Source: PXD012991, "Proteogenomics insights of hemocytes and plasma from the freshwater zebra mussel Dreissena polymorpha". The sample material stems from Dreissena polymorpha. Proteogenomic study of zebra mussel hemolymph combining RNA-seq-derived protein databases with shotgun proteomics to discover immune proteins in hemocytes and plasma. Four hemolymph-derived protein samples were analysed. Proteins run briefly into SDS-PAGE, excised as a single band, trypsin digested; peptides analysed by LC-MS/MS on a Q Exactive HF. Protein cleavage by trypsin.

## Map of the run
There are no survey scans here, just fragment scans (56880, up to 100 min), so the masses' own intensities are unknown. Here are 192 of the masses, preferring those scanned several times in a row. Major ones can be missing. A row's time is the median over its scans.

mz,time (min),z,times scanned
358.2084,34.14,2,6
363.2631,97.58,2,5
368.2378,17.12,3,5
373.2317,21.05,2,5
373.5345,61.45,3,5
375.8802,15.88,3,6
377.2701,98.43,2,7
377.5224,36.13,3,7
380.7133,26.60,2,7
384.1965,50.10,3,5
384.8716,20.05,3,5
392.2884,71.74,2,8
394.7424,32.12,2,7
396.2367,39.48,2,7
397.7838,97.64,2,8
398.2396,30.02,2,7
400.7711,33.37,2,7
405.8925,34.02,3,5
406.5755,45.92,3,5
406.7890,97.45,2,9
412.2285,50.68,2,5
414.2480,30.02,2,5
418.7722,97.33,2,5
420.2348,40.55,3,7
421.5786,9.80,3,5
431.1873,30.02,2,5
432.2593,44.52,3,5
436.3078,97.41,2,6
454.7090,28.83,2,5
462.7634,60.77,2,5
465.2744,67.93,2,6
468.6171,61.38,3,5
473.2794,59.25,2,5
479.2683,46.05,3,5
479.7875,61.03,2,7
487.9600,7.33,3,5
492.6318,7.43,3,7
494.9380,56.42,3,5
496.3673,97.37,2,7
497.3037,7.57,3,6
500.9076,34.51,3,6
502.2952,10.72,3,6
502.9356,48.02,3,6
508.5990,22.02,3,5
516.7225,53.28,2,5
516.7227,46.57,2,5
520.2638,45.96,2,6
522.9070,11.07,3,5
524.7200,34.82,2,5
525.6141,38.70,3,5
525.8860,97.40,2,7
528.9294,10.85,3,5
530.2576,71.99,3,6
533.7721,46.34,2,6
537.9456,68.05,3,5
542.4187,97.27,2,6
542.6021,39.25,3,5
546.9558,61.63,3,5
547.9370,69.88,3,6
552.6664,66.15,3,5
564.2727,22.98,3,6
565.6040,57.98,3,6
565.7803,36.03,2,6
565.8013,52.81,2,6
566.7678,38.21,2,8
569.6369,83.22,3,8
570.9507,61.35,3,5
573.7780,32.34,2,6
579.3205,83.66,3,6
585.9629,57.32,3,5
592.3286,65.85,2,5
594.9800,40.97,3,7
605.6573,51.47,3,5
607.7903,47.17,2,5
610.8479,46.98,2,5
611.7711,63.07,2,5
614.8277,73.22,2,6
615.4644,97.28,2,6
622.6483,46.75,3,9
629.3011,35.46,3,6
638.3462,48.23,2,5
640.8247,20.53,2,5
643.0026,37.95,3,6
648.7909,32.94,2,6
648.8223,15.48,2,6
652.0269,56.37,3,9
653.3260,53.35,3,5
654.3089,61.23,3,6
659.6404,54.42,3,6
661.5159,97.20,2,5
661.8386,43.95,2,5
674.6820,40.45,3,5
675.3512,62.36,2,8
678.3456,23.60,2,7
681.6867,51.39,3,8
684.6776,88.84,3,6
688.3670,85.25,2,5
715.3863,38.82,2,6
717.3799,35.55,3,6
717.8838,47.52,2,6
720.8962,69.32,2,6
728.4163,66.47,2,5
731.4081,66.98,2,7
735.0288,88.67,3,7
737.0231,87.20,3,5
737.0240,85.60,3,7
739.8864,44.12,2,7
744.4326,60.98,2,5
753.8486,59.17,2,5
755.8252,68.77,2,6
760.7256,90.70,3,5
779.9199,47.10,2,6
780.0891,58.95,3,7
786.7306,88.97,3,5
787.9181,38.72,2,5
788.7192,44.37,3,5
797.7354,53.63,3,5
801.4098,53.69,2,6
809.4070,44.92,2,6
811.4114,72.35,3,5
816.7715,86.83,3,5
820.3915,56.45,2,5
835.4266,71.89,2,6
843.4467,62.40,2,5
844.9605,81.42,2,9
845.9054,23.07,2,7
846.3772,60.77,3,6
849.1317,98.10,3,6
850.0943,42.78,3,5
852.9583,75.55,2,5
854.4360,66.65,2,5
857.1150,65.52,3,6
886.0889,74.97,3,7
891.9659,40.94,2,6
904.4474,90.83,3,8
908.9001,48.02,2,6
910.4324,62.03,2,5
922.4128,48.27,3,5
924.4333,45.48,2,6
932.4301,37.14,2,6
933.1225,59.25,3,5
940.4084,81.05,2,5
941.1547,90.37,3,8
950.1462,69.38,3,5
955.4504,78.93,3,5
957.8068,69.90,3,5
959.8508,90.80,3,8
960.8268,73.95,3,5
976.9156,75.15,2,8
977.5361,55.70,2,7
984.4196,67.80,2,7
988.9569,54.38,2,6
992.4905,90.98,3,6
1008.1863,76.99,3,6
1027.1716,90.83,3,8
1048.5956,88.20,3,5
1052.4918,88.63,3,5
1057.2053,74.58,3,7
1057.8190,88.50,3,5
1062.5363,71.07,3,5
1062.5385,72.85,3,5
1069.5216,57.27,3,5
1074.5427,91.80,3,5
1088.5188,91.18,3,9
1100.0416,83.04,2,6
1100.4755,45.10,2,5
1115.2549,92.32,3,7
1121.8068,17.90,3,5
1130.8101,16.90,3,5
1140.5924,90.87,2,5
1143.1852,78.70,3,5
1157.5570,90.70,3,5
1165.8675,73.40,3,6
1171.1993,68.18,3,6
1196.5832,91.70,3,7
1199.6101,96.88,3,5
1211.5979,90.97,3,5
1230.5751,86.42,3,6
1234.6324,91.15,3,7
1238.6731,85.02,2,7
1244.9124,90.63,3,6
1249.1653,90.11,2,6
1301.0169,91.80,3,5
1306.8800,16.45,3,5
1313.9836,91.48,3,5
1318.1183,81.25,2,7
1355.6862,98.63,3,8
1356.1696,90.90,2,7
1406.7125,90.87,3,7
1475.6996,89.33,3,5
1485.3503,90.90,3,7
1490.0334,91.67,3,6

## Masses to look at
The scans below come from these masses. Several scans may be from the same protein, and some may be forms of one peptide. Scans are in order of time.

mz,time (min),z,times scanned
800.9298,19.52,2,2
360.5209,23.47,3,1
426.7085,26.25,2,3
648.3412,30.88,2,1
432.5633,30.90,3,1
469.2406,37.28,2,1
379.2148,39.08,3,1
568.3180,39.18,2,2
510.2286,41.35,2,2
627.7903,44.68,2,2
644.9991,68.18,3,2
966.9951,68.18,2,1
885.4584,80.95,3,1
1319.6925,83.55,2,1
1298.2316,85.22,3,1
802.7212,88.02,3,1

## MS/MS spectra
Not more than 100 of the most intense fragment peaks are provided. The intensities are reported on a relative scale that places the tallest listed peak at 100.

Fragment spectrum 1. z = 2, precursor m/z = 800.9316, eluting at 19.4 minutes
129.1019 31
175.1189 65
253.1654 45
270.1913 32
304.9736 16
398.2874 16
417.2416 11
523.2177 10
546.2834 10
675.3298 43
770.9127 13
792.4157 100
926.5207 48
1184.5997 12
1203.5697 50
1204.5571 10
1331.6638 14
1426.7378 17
Plausible peptides:
- LRKPGMKDEELER - 99%
Source protein: Transglutaminase-like domain-containing protein (DPMN_165243, A0A9D4EVQ6)
Assignments: 175.1189 y1, 417.2416 y3, 546.2834 y4, 675.3298 y5, 1203.5697 y10, 1331.6638 y11, 270.1913 b2, 398.2874 b3, 926.5207 b8, 1184.5997 b10, 1426.7378 b12, 253.1654 b2-NH3, 792.4157 precursor-NH3++

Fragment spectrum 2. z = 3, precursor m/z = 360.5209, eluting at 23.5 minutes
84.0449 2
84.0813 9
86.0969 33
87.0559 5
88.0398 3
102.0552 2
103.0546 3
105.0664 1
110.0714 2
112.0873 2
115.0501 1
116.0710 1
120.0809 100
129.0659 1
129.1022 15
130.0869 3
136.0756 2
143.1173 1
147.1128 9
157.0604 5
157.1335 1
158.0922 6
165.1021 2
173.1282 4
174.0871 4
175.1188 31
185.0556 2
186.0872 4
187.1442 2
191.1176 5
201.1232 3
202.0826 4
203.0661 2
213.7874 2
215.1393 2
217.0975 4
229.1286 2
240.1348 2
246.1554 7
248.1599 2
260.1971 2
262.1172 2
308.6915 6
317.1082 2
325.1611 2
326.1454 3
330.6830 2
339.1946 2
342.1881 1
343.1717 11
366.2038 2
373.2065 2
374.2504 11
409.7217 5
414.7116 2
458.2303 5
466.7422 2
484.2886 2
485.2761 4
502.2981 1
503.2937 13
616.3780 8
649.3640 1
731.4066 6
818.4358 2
Plausible peptides:
- FNSDLEKAR - 99%
Source protein: Transglutaminase-like domain-containing protein (DPMN_165243, A0A9D4EVQ6)
Assignments: 175.1188 y1, 246.1554 y2, 374.2504 y3, 503.2937 y4, 616.3780 y5, 308.6915 y5++, 731.4066 y6, 366.2038 y6++, 818.4358 y7, 409.7217 y7++, 466.7422 y8++, 262.1172 b2, 158.0922 y1-NH3, 229.1286 y2-NH3, 458.2303 y8-NH3++, 174.0871 internal NS-CO, 185.0556 internal SD-H2O, 202.0826 internal NS, 203.0661 internal SD, 317.1082 internal NSD, 84.0449 E-H2O immonium, 84.0813 K-NH3 immonium, 86.0969 L/I immonium, 87.0559 N immonium, 88.0398 D immonium, 102.0552 E immonium, 112.0873 R-NH3 immonium, 120.0809 F immonium

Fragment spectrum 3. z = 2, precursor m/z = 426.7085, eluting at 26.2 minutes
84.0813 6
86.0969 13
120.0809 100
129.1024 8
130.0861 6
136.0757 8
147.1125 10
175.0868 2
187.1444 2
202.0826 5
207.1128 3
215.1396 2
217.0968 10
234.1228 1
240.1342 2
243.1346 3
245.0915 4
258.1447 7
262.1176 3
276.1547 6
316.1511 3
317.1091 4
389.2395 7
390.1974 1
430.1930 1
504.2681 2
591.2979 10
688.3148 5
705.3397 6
Plausible peptides:
- FNSDLEK - 50%
- FNSDIEK - 50%
I/L variants: identical fragment masses.
Source protein: Transglutaminase-like domain-containing protein (DPMN_165243, A0A9D4EVQ6)
Assignments (best match): 147.1125 y1, 276.1547 y2, 389.2395 y3, 504.2681 y4, 591.2979 y5, 705.3397 y6, 262.1176 b2, 129.1024 y1-H2O, 130.0861 y1-NH3, 258.1447 y2-H2O, 688.3148 y6-NH3, 245.0915 b2-NH3, 234.1228 a2, 202.0826 internal NS, 215.1396 internal LE-CO, 243.1346 internal LE, 316.1511 internal SDL, 317.1091 internal NSD, 430.1930 internal NSDL, 84.0813 K-NH3 immonium, 86.0969 L/I immonium, 120.0809 F immonium

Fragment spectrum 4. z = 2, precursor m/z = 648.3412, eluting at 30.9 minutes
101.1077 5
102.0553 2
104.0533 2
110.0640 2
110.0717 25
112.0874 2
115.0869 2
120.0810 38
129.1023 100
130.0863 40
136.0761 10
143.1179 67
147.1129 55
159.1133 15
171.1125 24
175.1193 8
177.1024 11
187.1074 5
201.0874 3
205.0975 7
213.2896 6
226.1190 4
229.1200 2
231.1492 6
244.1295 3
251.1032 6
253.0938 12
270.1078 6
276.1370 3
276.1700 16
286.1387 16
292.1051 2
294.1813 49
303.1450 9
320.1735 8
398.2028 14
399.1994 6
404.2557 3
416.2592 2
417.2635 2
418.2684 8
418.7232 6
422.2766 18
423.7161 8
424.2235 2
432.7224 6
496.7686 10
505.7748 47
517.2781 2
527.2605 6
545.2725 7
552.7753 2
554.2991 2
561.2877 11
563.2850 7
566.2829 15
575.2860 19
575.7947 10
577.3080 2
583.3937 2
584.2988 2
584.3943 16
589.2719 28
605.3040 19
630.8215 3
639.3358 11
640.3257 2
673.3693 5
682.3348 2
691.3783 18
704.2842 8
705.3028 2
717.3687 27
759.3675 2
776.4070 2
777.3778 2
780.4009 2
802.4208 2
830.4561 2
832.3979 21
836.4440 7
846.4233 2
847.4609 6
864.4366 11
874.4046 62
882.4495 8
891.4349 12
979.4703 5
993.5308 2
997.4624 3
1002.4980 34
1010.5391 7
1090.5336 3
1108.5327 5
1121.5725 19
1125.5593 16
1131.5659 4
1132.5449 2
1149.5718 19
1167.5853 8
Plausible peptides:
- GLDYRPGDKFK - 99%
Source protein: Transglutaminase-like domain-containing protein (DPMN_165243, A0A9D4EVQ6)
Assignments: 147.1129 y1, 294.1813 y2, 422.2766 y3, 691.3783 y6, 1010.5391 y8, 505.7748 y8++, 1125.5593 y9, 563.2850 y9++, 171.1125 b2, 286.1387 b3, 605.3040 b5, 759.3675 b7, 874.4046 b8, 1002.4980 b9, 1149.5718 b10, 575.2860 b10++, 129.1023 y1-H2O, 130.0863 y1-NH3, 276.1700 y2-H2O, 673.3693 y6-H2O, 830.4561 y7-NH3, 496.7686 y8-H2O++, 1108.5327 y9-NH3, 1131.5659 b10-H2O, 1132.5449 b10-NH3, 566.2829 b10-H2O++, 143.1179 a2, 577.3080 a5, 1121.5725 a10, 639.3358 precursor-H2O++, 229.1200 internal LD, 244.1295 internal DK, 270.1078 internal PGD, 320.1735 internal YR, 398.2028 internal PGDK, 545.2725 internal PGDKF, 101.1077 K immonium, 112.0874 R-NH3 immonium, 120.0810 F immonium, 136.0761 Y immonium

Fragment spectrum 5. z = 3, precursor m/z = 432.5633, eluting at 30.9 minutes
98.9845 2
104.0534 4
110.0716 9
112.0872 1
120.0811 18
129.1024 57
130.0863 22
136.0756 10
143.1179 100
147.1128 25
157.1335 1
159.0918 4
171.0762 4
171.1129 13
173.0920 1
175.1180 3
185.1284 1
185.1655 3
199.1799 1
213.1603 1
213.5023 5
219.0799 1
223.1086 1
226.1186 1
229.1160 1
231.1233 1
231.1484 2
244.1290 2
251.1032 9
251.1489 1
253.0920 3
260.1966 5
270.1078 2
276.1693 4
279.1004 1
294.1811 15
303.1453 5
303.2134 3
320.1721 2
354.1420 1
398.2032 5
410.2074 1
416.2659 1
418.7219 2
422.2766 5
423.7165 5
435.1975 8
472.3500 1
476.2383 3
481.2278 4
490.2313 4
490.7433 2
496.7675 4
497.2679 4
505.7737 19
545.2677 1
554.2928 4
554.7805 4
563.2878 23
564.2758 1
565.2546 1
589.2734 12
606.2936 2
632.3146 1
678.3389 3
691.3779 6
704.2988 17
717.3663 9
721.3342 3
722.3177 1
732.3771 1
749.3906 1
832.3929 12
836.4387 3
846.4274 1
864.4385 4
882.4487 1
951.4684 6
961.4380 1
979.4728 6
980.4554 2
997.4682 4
Same neutral mass as scan 4, at another charge and at about the same time. Recurring here: that scan's b2, y1, y2, y3, y6, y8++ and y9++.
Plausible peptides:
- GLDYRPGDKFK - 99%
Source protein: Transglutaminase-like domain-containing protein (DPMN_165243, A0A9D4EVQ6)
Assignments: 147.1128 y1, 294.1811 y2, 422.2766 y3, 691.3779 y6, 505.7737 y8++, 563.2878 y9++, 171.1129 b2, 129.1024 y1-H2O, 130.0863 y1-NH3, 276.1693 y2-H2O, 496.7675 y8-H2O++, 554.7805 y9-NH3++, 143.1179 a2, 229.1160 internal LD, 244.1290 internal DK, 270.1078 internal PGD, 320.1721 internal YR, 398.2032 internal PGDK, 435.1975 internal DYR, 545.2677 internal PGDKF, 112.0872 R-NH3 immonium, 120.0811 F immonium, 136.0756 Y immonium, 497.2679 y8-H2O++ isotope

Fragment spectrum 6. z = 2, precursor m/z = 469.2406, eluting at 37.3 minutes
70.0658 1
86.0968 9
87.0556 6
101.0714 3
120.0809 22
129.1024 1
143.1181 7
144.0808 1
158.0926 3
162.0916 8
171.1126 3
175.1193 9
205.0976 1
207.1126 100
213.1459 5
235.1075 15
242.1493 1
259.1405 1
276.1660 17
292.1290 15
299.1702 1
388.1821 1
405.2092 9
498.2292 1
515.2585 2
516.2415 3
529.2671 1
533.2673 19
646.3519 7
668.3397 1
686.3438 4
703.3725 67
Plausible peptides:
- SFGLQETR - 99%
Source protein: Transglutaminase-like domain-containing protein (DPMN_165243, A0A9D4EVQ6)
Assignments: 175.1193 y1, 276.1660 y2, 646.3519 y5, 703.3725 y6, 235.1075 b2, 292.1290 b3, 405.2092 b4, 533.2673 b5, 158.0926 y1-NH3, 259.1405 y2-NH3, 388.1821 y3-NH3, 686.3438 y6-NH3, 515.2585 b5-H2O, 516.2415 b5-NH3, 207.1126 a2, 143.1181 internal GL-CO, 171.1126 internal GL, 205.0976 internal FG, 242.1493 internal LQ, 299.1702 internal GLQ, 86.0968 L/I immonium, 101.0714 Q immonium, 120.0809 F immonium

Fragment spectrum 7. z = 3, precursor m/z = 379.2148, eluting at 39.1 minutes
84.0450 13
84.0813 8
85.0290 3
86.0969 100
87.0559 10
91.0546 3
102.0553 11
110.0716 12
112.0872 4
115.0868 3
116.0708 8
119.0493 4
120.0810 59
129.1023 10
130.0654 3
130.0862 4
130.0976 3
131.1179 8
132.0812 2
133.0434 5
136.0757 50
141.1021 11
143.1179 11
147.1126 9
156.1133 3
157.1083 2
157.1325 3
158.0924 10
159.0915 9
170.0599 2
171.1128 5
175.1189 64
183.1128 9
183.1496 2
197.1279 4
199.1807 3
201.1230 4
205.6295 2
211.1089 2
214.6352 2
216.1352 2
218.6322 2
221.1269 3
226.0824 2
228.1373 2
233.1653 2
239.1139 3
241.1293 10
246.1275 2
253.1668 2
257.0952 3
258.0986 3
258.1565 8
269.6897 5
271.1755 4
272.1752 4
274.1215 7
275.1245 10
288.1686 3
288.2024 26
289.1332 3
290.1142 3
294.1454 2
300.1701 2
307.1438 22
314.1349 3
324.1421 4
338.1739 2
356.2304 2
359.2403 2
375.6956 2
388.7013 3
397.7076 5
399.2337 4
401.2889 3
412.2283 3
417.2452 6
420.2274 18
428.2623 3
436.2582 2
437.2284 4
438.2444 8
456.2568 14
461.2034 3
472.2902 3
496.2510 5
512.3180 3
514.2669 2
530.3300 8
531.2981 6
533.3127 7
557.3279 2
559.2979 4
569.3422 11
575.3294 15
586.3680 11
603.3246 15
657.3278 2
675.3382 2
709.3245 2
Plausible peptides:
- TRPTFILC(cam)K - 99%
Source protein: Transglutaminase-like domain-containing protein (DPMN_165243, A0A9D4EVQ6)
Assignments: 147.1126 y1, 307.1438 y2, 420.2274 y3, 533.3127 y4, 258.1565 b2, 456.2568 b4, 603.3246 b5, 129.1023 y1-H2O, 130.0862 y1-NH3, 289.1332 y2-H2O, 290.1142 y2-NH3, 241.1293 b2-NH3, 438.2444 b4-H2O, 428.2623 a4, 575.3294 a5, 84.0813 K-NH3 immonium, 86.0969 L/I immonium, 112.0872 R-NH3 immonium, 120.0810 F immonium, 133.0434 C(cam) immonium

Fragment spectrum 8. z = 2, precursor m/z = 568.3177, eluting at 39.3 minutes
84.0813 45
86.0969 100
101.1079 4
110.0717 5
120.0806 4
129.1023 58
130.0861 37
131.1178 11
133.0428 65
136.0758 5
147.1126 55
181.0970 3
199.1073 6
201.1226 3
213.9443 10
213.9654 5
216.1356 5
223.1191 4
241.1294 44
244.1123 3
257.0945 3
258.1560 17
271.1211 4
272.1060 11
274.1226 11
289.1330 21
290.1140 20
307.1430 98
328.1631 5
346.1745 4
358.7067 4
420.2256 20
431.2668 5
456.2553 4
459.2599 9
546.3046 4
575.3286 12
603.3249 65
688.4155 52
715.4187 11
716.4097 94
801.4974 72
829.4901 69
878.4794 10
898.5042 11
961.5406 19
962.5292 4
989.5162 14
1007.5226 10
Same neutral mass as scan 7, in a different charge state and at about the same time. Recurring here: scan 7's b2, b4, b5, y1, y2 and y3.
Plausible peptides:
- TRPTFILC(cam)K - 99%
Source protein: Transglutaminase-like domain-containing protein (DPMN_165243, A0A9D4EVQ6)
Assignments: 147.1126 y1, 307.1430 y2, 420.2256 y3, 878.4794 y7, 258.1560 b2, 456.2553 b4, 603.3249 b5, 716.4097 b6, 358.7067 b6++, 829.4901 b7, 989.5162 b8, 129.1023 y1-H2O, 130.0861 y1-NH3, 289.1330 y2-H2O, 290.1140 y2-NH3, 241.1294 b2-NH3, 575.3286 a5, 688.4155 a6, 801.4974 a7, 181.0970 internal PT-H2O, 199.1073 internal PT, 274.1226 internal LC(cam), 328.1631 internal PTF-H2O, 346.1745 internal PTF, 459.2599 internal PTFI, 84.0813 K-NH3 immonium, 86.0969 L/I immonium, 101.1079 K immonium, 120.0806 F immonium, 133.0428 C(cam) immonium

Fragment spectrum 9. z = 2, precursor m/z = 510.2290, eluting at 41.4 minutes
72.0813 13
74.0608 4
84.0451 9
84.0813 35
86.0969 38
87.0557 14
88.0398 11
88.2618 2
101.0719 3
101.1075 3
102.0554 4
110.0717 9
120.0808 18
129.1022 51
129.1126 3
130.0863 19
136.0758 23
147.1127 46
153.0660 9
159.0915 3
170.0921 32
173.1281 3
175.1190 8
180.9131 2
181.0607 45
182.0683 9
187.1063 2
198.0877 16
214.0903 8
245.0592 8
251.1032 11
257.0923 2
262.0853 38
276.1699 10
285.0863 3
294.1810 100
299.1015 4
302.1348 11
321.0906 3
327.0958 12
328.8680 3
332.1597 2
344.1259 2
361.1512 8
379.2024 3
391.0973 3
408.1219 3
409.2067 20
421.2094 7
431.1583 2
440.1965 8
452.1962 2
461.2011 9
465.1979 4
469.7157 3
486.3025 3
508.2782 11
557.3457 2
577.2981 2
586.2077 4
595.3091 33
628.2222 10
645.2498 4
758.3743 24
Plausible peptides:
- NM(ox)YSVDFK - 99%
Source protein: Transglutaminase-like domain-containing protein (DPMN_165243, A0A9D4EVQ6)
Assignments: 147.1127 y1, 294.1810 y2, 409.2067 y3, 508.2782 y4, 595.3091 y5, 758.3743 y6, 262.0853 b2, 129.1022 y1-H2O, 130.0863 y1-NH3, 276.1699 y2-H2O, 577.2981 y5-H2O, 198.0877 b2-CH4SO, 245.0592 b2-NH3, 361.1512 b3-CH4SO, 408.1219 b3-NH3, 87.0557 a1, 187.1063 internal SV, 251.1032 internal YS, 302.1348 internal SVD, 465.1979 internal YSVD, 72.0813 V immonium, 84.0813 K-NH3 immonium, 88.0398 D immonium, 101.1075 K immonium, 120.0808 F immonium, 136.0758 Y immonium

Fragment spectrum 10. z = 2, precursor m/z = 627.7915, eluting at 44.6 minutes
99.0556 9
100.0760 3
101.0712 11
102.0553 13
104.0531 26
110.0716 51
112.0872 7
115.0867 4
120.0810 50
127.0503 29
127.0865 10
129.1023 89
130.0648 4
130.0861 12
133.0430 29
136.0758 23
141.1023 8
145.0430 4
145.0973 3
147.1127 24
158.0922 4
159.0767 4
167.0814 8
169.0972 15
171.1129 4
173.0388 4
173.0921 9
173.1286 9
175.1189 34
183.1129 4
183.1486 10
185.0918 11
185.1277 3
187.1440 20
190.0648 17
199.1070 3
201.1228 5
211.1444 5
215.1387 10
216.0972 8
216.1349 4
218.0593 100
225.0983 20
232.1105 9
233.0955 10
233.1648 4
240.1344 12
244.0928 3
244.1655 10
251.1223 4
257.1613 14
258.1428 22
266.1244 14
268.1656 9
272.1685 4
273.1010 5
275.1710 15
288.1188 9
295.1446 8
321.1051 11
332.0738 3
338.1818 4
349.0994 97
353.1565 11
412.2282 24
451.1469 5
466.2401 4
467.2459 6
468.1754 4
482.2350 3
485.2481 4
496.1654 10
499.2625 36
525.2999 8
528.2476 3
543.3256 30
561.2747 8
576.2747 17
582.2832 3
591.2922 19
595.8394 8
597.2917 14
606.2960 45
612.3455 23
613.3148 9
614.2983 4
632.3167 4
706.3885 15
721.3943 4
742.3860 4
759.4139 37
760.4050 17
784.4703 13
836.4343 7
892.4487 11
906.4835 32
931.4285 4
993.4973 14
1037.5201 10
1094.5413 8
Plausible peptides:
- C(cam)GMFFISHQK - 99%
Source protein: Transglutaminase-like domain-containing protein (DPMN_165243, A0A9D4EVQ6)
Assignments: 147.1127 y1, 275.1710 y2, 412.2282 y3, 499.2625 y4, 612.3455 y5, 759.4139 y6, 906.4835 y7, 1037.5201 y8, 1094.5413 y9, 218.0593 b2, 349.0994 b3, 496.1654 b4, 129.1023 y1-H2O, 130.0861 y1-NH3, 257.1613 y2-H2O, 258.1428 y2-NH3, 482.2350 y4-NH3, 742.3860 y6-NH3, 133.0430 a1, 190.0648 a2, 321.1051 a3, 468.1754 a4, 173.1286 internal IS-CO, 183.1129 internal IS-H2O, 201.1228 internal IS, 225.0983 internal SH, 266.1244 internal HQ, 295.1446 internal FF, 338.1818 internal ISH, 353.1565 internal SHQ, 466.2401 internal ISHQ, 485.2481 internal FISH, 101.0712 Q immonium, 104.0531 M immonium, 110.0716 H immonium, 120.0810 F immonium

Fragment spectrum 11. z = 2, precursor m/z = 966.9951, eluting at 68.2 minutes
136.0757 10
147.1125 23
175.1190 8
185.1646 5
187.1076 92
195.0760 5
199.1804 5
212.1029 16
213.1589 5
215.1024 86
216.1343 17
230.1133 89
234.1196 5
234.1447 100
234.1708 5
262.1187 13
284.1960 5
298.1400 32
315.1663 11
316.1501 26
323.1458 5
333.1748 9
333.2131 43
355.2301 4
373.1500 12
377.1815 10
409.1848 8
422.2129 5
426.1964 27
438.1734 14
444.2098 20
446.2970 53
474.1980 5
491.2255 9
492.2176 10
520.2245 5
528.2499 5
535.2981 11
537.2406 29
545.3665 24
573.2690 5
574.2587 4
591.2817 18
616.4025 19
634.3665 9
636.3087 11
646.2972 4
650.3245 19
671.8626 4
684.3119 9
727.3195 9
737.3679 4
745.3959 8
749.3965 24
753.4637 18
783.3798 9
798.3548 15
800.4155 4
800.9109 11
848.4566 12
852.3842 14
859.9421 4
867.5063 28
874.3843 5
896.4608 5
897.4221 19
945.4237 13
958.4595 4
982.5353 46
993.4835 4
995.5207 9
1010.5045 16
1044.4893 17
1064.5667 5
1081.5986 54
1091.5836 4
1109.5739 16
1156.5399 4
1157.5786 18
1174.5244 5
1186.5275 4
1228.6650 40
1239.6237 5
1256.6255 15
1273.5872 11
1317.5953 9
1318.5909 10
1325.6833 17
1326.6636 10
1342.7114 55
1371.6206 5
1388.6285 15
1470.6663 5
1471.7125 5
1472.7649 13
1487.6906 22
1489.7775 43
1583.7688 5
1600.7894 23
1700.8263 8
Plausible peptides:
- DVTQFNFVDNHAVLVSK - 99%
Source protein: Transglutaminase-like domain-containing protein (DPMN_165243, A0A9D4EVQ6)
Assignments: 147.1125 y1, 234.1447 y2, 333.2131 y3, 446.2970 y4, 545.3665 y5, 616.4025 y6, 753.4637 y7, 867.5063 y8, 982.5353 y9, 1081.5986 y10, 1228.6650 y11, 1342.7114 y12, 671.8626 y12++, 1489.7775 y13, 745.3959 y13++, 859.9421 y15++, 215.1024 b2, 316.1501 b3, 444.2098 b4, 591.2817 b5, 852.3842 b7, 1317.5953 b11, 1388.6285 b12, 1487.6906 b13, 1600.7894 b14, 216.1343 y2-H2O, 1064.5667 y10-NH3, 1325.6833 y12-NH3, 1472.7649 y13-NH3, 800.4155 y14-H2O++, 800.9109 y14-NH3++, 298.1400 b3-H2O, 426.1964 b4-H2O, 573.2690 b5-H2O, 574.2587 b5-NH3, 1470.6663 b13-NH3, 1583.7688 b14-NH3, 187.1076 a2, 185.1646 internal VL-CO, 212.1029 internal TQ-H2O, 213.1589 internal VL, 230.1133 internal TQ, 262.1187 internal FN, 284.1960 internal AVL, 323.1458 internal NHA, 377.1815 internal TQF, 409.1848 internal FNF, 422.2129 internal NHAV, 438.1734 internal DNHA, 491.2255 internal TQFN, 1318.5909 b11 isotope

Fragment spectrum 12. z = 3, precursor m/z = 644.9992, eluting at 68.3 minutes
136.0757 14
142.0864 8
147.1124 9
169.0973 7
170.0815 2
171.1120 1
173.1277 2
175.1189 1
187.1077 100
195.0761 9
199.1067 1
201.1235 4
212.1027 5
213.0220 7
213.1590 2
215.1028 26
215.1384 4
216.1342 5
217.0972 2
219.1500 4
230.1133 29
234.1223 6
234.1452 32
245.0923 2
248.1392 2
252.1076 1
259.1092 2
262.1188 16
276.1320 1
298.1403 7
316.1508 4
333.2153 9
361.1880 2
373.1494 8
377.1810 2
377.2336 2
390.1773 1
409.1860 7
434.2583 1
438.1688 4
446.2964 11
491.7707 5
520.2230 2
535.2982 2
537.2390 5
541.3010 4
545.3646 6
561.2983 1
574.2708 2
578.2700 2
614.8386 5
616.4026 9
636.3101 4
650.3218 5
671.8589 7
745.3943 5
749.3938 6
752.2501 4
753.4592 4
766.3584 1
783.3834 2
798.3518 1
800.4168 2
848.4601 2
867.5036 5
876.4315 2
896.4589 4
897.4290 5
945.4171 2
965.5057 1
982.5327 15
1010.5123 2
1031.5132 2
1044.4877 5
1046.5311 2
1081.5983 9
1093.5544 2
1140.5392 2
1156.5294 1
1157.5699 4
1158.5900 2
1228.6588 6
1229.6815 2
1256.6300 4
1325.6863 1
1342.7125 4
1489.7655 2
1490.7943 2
The same neutral mass as scan 11, in a different charge state and at about the same time. Shared peaks include that scan's y8, y9, y10, y11, y12, y12++, y13 and y13++.
Plausible peptides:
- DVTQFNFVDNHAVLVSK - 99%
Source protein: Transglutaminase-like domain-containing protein (DPMN_165243, A0A9D4EVQ6)
Assignments: 147.1124 y1, 234.1452 y2, 333.2153 y3, 446.2964 y4, 545.3646 y5, 616.4026 y6, 753.4592 y7, 377.2336 y7++, 867.5036 y8, 434.2583 y8++, 982.5327 y9, 491.7707 y9++, 1081.5983 y10, 541.3010 y10++, 1228.6588 y11, 614.8386 y11++, 1342.7125 y12, 671.8589 y12++, 1489.7655 y13, 745.3943 y13++, 215.1028 b2, 316.1508 b3, 216.1342 y2-H2O, 215.1384 y4-NH3++, 965.5057 y9-NH3, 1325.6863 y12-NH3, 800.4168 y14-H2O++, 298.1403 b3-H2O, 187.1077 a2, 171.1120 internal AV, 173.1277 internal VT-CO, 201.1235 internal VT, 212.1027 internal TQ-H2O, 213.1590 internal VL, 230.1133 internal TQ, 234.1223 internal FN-CO, 248.1392 internal QF-CO, 252.1076 internal NH, 262.1188 internal FN, 276.1320 internal QF, 361.1880 internal NFV, 377.1810 internal TQF, 390.1773 internal QFN, 409.1860 internal FNF

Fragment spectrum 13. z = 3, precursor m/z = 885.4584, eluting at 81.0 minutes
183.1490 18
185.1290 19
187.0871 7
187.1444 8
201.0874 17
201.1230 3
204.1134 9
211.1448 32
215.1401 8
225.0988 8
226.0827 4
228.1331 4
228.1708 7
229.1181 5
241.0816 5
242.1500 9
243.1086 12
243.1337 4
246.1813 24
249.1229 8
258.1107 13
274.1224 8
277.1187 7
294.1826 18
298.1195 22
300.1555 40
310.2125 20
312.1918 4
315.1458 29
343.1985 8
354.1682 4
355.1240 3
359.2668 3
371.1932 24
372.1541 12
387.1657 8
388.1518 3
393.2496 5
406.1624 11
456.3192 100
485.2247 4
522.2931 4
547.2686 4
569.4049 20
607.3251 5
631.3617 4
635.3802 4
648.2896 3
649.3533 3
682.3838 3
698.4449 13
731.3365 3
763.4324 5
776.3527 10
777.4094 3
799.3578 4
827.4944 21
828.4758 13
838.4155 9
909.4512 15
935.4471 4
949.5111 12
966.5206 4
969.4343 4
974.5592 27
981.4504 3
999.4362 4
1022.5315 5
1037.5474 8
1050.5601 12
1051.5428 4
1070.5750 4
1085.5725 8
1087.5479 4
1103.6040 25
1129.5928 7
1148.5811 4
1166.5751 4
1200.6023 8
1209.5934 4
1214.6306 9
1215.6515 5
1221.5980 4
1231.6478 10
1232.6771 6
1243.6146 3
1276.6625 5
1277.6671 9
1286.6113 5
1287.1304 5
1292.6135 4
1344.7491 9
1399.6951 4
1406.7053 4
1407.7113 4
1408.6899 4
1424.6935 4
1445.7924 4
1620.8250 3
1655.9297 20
Plausible peptides:
- AEWQM(ox)LSHPLTLQEFEELPLVK - 99%
Source protein: Transglutaminase-like domain-containing protein (DPMN_165243, A0A9D4EVQ6)
Assignments: 246.1813 y2, 359.2668 y3, 456.3192 y4, 569.4049 y5, 698.4449 y6, 827.4944 y7, 974.5592 y8, 1103.6040 y9, 1231.6478 y10, 1344.7491 y11, 1445.7924 y12, 1655.9297 y14, 828.4758 y14++, 1070.5750 y18++, 201.0874 b2, 387.1657 b3, 999.4362 b8, 228.1708 y2-H2O, 1214.6306 y10-NH3, 607.3251 y10-H2O++, 1292.6135 b11-H2O, 294.1826 internal PLT-H2O, 310.2125 internal PLV, 312.1918 internal PLT, 343.1985 internal TLQ, 371.1932 internal LQE, 388.1518 internal EFE-H2O, 406.1624 internal EFE, 682.3838 internal PLTLQE

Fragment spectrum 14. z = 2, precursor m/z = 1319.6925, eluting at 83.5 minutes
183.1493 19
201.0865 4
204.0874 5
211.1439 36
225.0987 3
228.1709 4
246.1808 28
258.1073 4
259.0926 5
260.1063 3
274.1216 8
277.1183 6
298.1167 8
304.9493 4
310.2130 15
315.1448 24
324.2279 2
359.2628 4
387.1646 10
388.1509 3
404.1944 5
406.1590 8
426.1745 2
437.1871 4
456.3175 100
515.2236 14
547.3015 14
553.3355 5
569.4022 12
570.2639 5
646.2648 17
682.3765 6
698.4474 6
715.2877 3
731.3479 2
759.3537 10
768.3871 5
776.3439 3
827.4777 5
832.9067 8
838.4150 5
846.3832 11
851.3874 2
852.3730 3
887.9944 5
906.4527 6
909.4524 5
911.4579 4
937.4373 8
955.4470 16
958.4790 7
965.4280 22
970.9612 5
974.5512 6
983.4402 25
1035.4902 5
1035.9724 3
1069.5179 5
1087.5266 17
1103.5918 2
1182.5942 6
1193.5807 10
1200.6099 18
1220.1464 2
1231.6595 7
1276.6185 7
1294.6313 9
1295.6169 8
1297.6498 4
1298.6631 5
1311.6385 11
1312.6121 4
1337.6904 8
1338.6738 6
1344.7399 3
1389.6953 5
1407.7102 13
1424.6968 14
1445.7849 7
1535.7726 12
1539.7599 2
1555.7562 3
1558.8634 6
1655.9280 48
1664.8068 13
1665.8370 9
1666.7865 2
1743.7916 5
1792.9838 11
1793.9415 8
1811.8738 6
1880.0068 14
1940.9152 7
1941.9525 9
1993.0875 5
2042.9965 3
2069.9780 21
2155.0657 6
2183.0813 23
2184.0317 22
Compared with scan 13, this peptide measures about 15.98 Da lighter. Recurring here: scan 13's y6, y7, y8, y9, y10, y11, y12 and y14. Shifted by that mass: that scan's b8 to 983.4402.
Plausible peptides:
- AEWQMLSHPLTLQEFEELPLVK - 90%
Source protein: Transglutaminase-like domain-containing protein (DPMN_165243, A0A9D4EVQ6)
Assignments: 246.1808 y2, 359.2628 y3, 456.3175 y4, 569.4022 y5, 698.4474 y6, 827.4777 y7, 974.5512 y8, 1103.5918 y9, 1231.6595 y10, 1344.7399 y11, 1445.7849 y12, 1558.8634 y13, 1655.9280 y14, 1792.9838 y15, 1880.0068 y16, 1993.0875 y17, 201.0865 b2, 387.1646 b3, 515.2236 b4, 646.2648 b5, 759.3537 b6, 846.3832 b7, 983.4402 b8, 1193.5807 b10, 1294.6313 b11, 1407.7102 b12, 1535.7726 b13, 768.3871 b13++, 1664.8068 b14, 832.9067 b14++, 1811.8738 b15, 906.4527 b15++, 1940.9152 b16, 970.9612 b16++, 2069.9780 b17, 1035.4902 b17++, 2183.0813 b18, 228.1709 y2-H2O, 887.9944 y15-H2O++, 965.4280 b8-H2O, 1276.6185 b11-H2O, 1389.6953 b12-H2O, 955.4470 a8, 183.1493 internal PL-CO, 211.1439 internal PL, 225.0987 internal SH, 258.1073 internal QE, 259.0926 internal EE, 260.1063 internal QM, 277.1183 internal EF, 310.2130 internal PLV, 315.1448 internal WQ, 324.2279 internal LPL, 388.1509 internal EFE-H2O, 406.1590 internal EFE, 553.3355 internal PLTLQ, 682.3765 internal PLTLQE

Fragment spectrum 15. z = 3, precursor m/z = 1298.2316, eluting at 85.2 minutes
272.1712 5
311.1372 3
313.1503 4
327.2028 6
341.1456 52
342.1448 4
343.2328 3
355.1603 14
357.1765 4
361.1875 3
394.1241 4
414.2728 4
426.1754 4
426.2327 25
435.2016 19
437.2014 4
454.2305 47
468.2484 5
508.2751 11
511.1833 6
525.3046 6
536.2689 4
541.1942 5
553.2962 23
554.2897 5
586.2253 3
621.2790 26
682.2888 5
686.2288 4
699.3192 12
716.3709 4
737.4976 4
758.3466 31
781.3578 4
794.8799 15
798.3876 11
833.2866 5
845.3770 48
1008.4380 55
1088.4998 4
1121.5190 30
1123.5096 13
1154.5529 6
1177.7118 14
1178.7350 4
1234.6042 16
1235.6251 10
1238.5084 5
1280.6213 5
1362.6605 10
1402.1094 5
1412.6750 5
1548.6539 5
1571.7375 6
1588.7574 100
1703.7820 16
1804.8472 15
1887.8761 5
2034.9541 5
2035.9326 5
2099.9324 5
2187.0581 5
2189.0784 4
Plausible peptides:
- NMPENLVYEYDDFYFM(ox)TDPEQLIYSHWC(cam)QK isolated at M+1 - 90%
Source protein: Transglutaminase-like domain-containing protein (DPMN_165243, A0A9D4EVQ6)
Assignments: 435.2016 y3, 621.2790 y4, 758.3466 y5, 845.3770 y6, 1008.4380 y7, 1121.5190 y8, 1234.6042 y9, 1362.6605 y10, 1588.7574 y12, 794.8799 y12++, 1703.7820 y13, 1804.8472 y14, 586.2253 b5, 699.3192 b6, 798.3876 b7, 1571.7375 y12-NH3, 1887.8761 y15-CH4SO, 682.2888 b6-NH3, 781.3578 b7-NH3, 311.1372 internal FY, 327.2028 internal NLV, 341.1456 internal PEN, 355.1603 internal PEQ, 357.1765 internal ENL, 394.1241 internal YDD, 454.2305 internal PENL, 468.2484 internal PEQL, 511.1833 internal FM(ox)TD, 541.1942 internal YDDF, 553.2962 internal PENLV

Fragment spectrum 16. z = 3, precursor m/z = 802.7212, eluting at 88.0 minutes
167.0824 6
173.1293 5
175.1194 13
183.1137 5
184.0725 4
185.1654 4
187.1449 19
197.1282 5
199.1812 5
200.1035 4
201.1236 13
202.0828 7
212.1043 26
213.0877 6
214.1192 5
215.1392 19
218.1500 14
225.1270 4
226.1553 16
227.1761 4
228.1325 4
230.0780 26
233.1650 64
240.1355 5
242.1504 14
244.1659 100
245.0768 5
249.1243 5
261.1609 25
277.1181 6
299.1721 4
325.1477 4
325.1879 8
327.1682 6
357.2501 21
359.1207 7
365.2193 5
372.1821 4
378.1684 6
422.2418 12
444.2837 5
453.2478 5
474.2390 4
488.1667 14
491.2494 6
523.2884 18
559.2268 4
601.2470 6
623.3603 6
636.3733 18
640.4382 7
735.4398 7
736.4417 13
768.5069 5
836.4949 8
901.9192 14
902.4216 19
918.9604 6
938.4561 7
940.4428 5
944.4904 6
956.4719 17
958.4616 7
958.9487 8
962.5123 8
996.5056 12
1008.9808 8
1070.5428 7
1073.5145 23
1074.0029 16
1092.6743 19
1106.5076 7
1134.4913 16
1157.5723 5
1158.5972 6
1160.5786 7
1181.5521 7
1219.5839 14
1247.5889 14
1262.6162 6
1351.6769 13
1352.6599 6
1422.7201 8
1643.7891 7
Plausible peptides: unidentified

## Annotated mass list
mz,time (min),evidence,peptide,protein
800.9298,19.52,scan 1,LRKPGMKDEELER,Transglutaminase-like domain-containing protein (A0A9D4EVQ6)
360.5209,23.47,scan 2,FNSDLEKAR,Transglutaminase-like domain-containing protein (A0A9D4EVQ6)
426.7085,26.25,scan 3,FNSDLEK (I or L uncertain),Transglutaminase-like domain-containing protein (A0A9D4EVQ6)
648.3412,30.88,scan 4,GLDYRPGDKFK,Transglutaminase-like domain-containing protein (A0A9D4EVQ6)
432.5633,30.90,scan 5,GLDYRPGDKFK,Transglutaminase-like domain-containing protein (A0A9D4EVQ6)
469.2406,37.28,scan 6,SFGLQETR,Transglutaminase-like domain-containing protein (A0A9D4EVQ6)
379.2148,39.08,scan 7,TRPTFILC(cam)K,Transglutaminase-like domain-containing protein (A0A9D4EVQ6)
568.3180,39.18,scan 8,TRPTFILC(cam)K,Transglutaminase-like domain-containing protein (A0A9D4EVQ6)
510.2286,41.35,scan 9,NM(ox)YSVDFK,Transglutaminase-like domain-containing protein (A0A9D4EVQ6)
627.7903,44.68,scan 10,C(cam)GMFFISHQK,Transglutaminase-like domain-containing protein (A0A9D4EVQ6)
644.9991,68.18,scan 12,DVTQFNFVDNHAVLVSK,Transglutaminase-like domain-containing protein (A0A9D4EVQ6)
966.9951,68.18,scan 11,DVTQFNFVDNHAVLVSK,Transglutaminase-like domain-containing protein (A0A9D4EVQ6)
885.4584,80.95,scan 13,AEWQM(ox)LSHPLTLQEFEELPLVK,Transglutaminase-like domain-containing protein (A0A9D4EVQ6)
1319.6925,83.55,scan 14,AEWQMLSHPLTLQEFEELPLVK,Transglutaminase-like domain-containing protein (A0A9D4EVQ6)
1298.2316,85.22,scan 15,NMPENLVYEYDDFYFM(ox)TDPEQLIYSHWC(cam)QK isolated at M+1,Transglutaminase-like domain-containing protein (A0A9D4EVQ6)
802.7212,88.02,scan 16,not assigned,-

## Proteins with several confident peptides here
- Scans 1, 2, 3, 4, 5, 6, 7, 8, 9, 10, 11, 12, 13, 14 and 15: 11 peptides of Transglutaminase-like domain-containing protein (DPMN_165243, A0A9D4EVQ6). These scans cover residues 34-50, 69-77, 87-94, 139-149, 183-234, 240-249, 292-299 and 396-417 of its 1299 residues.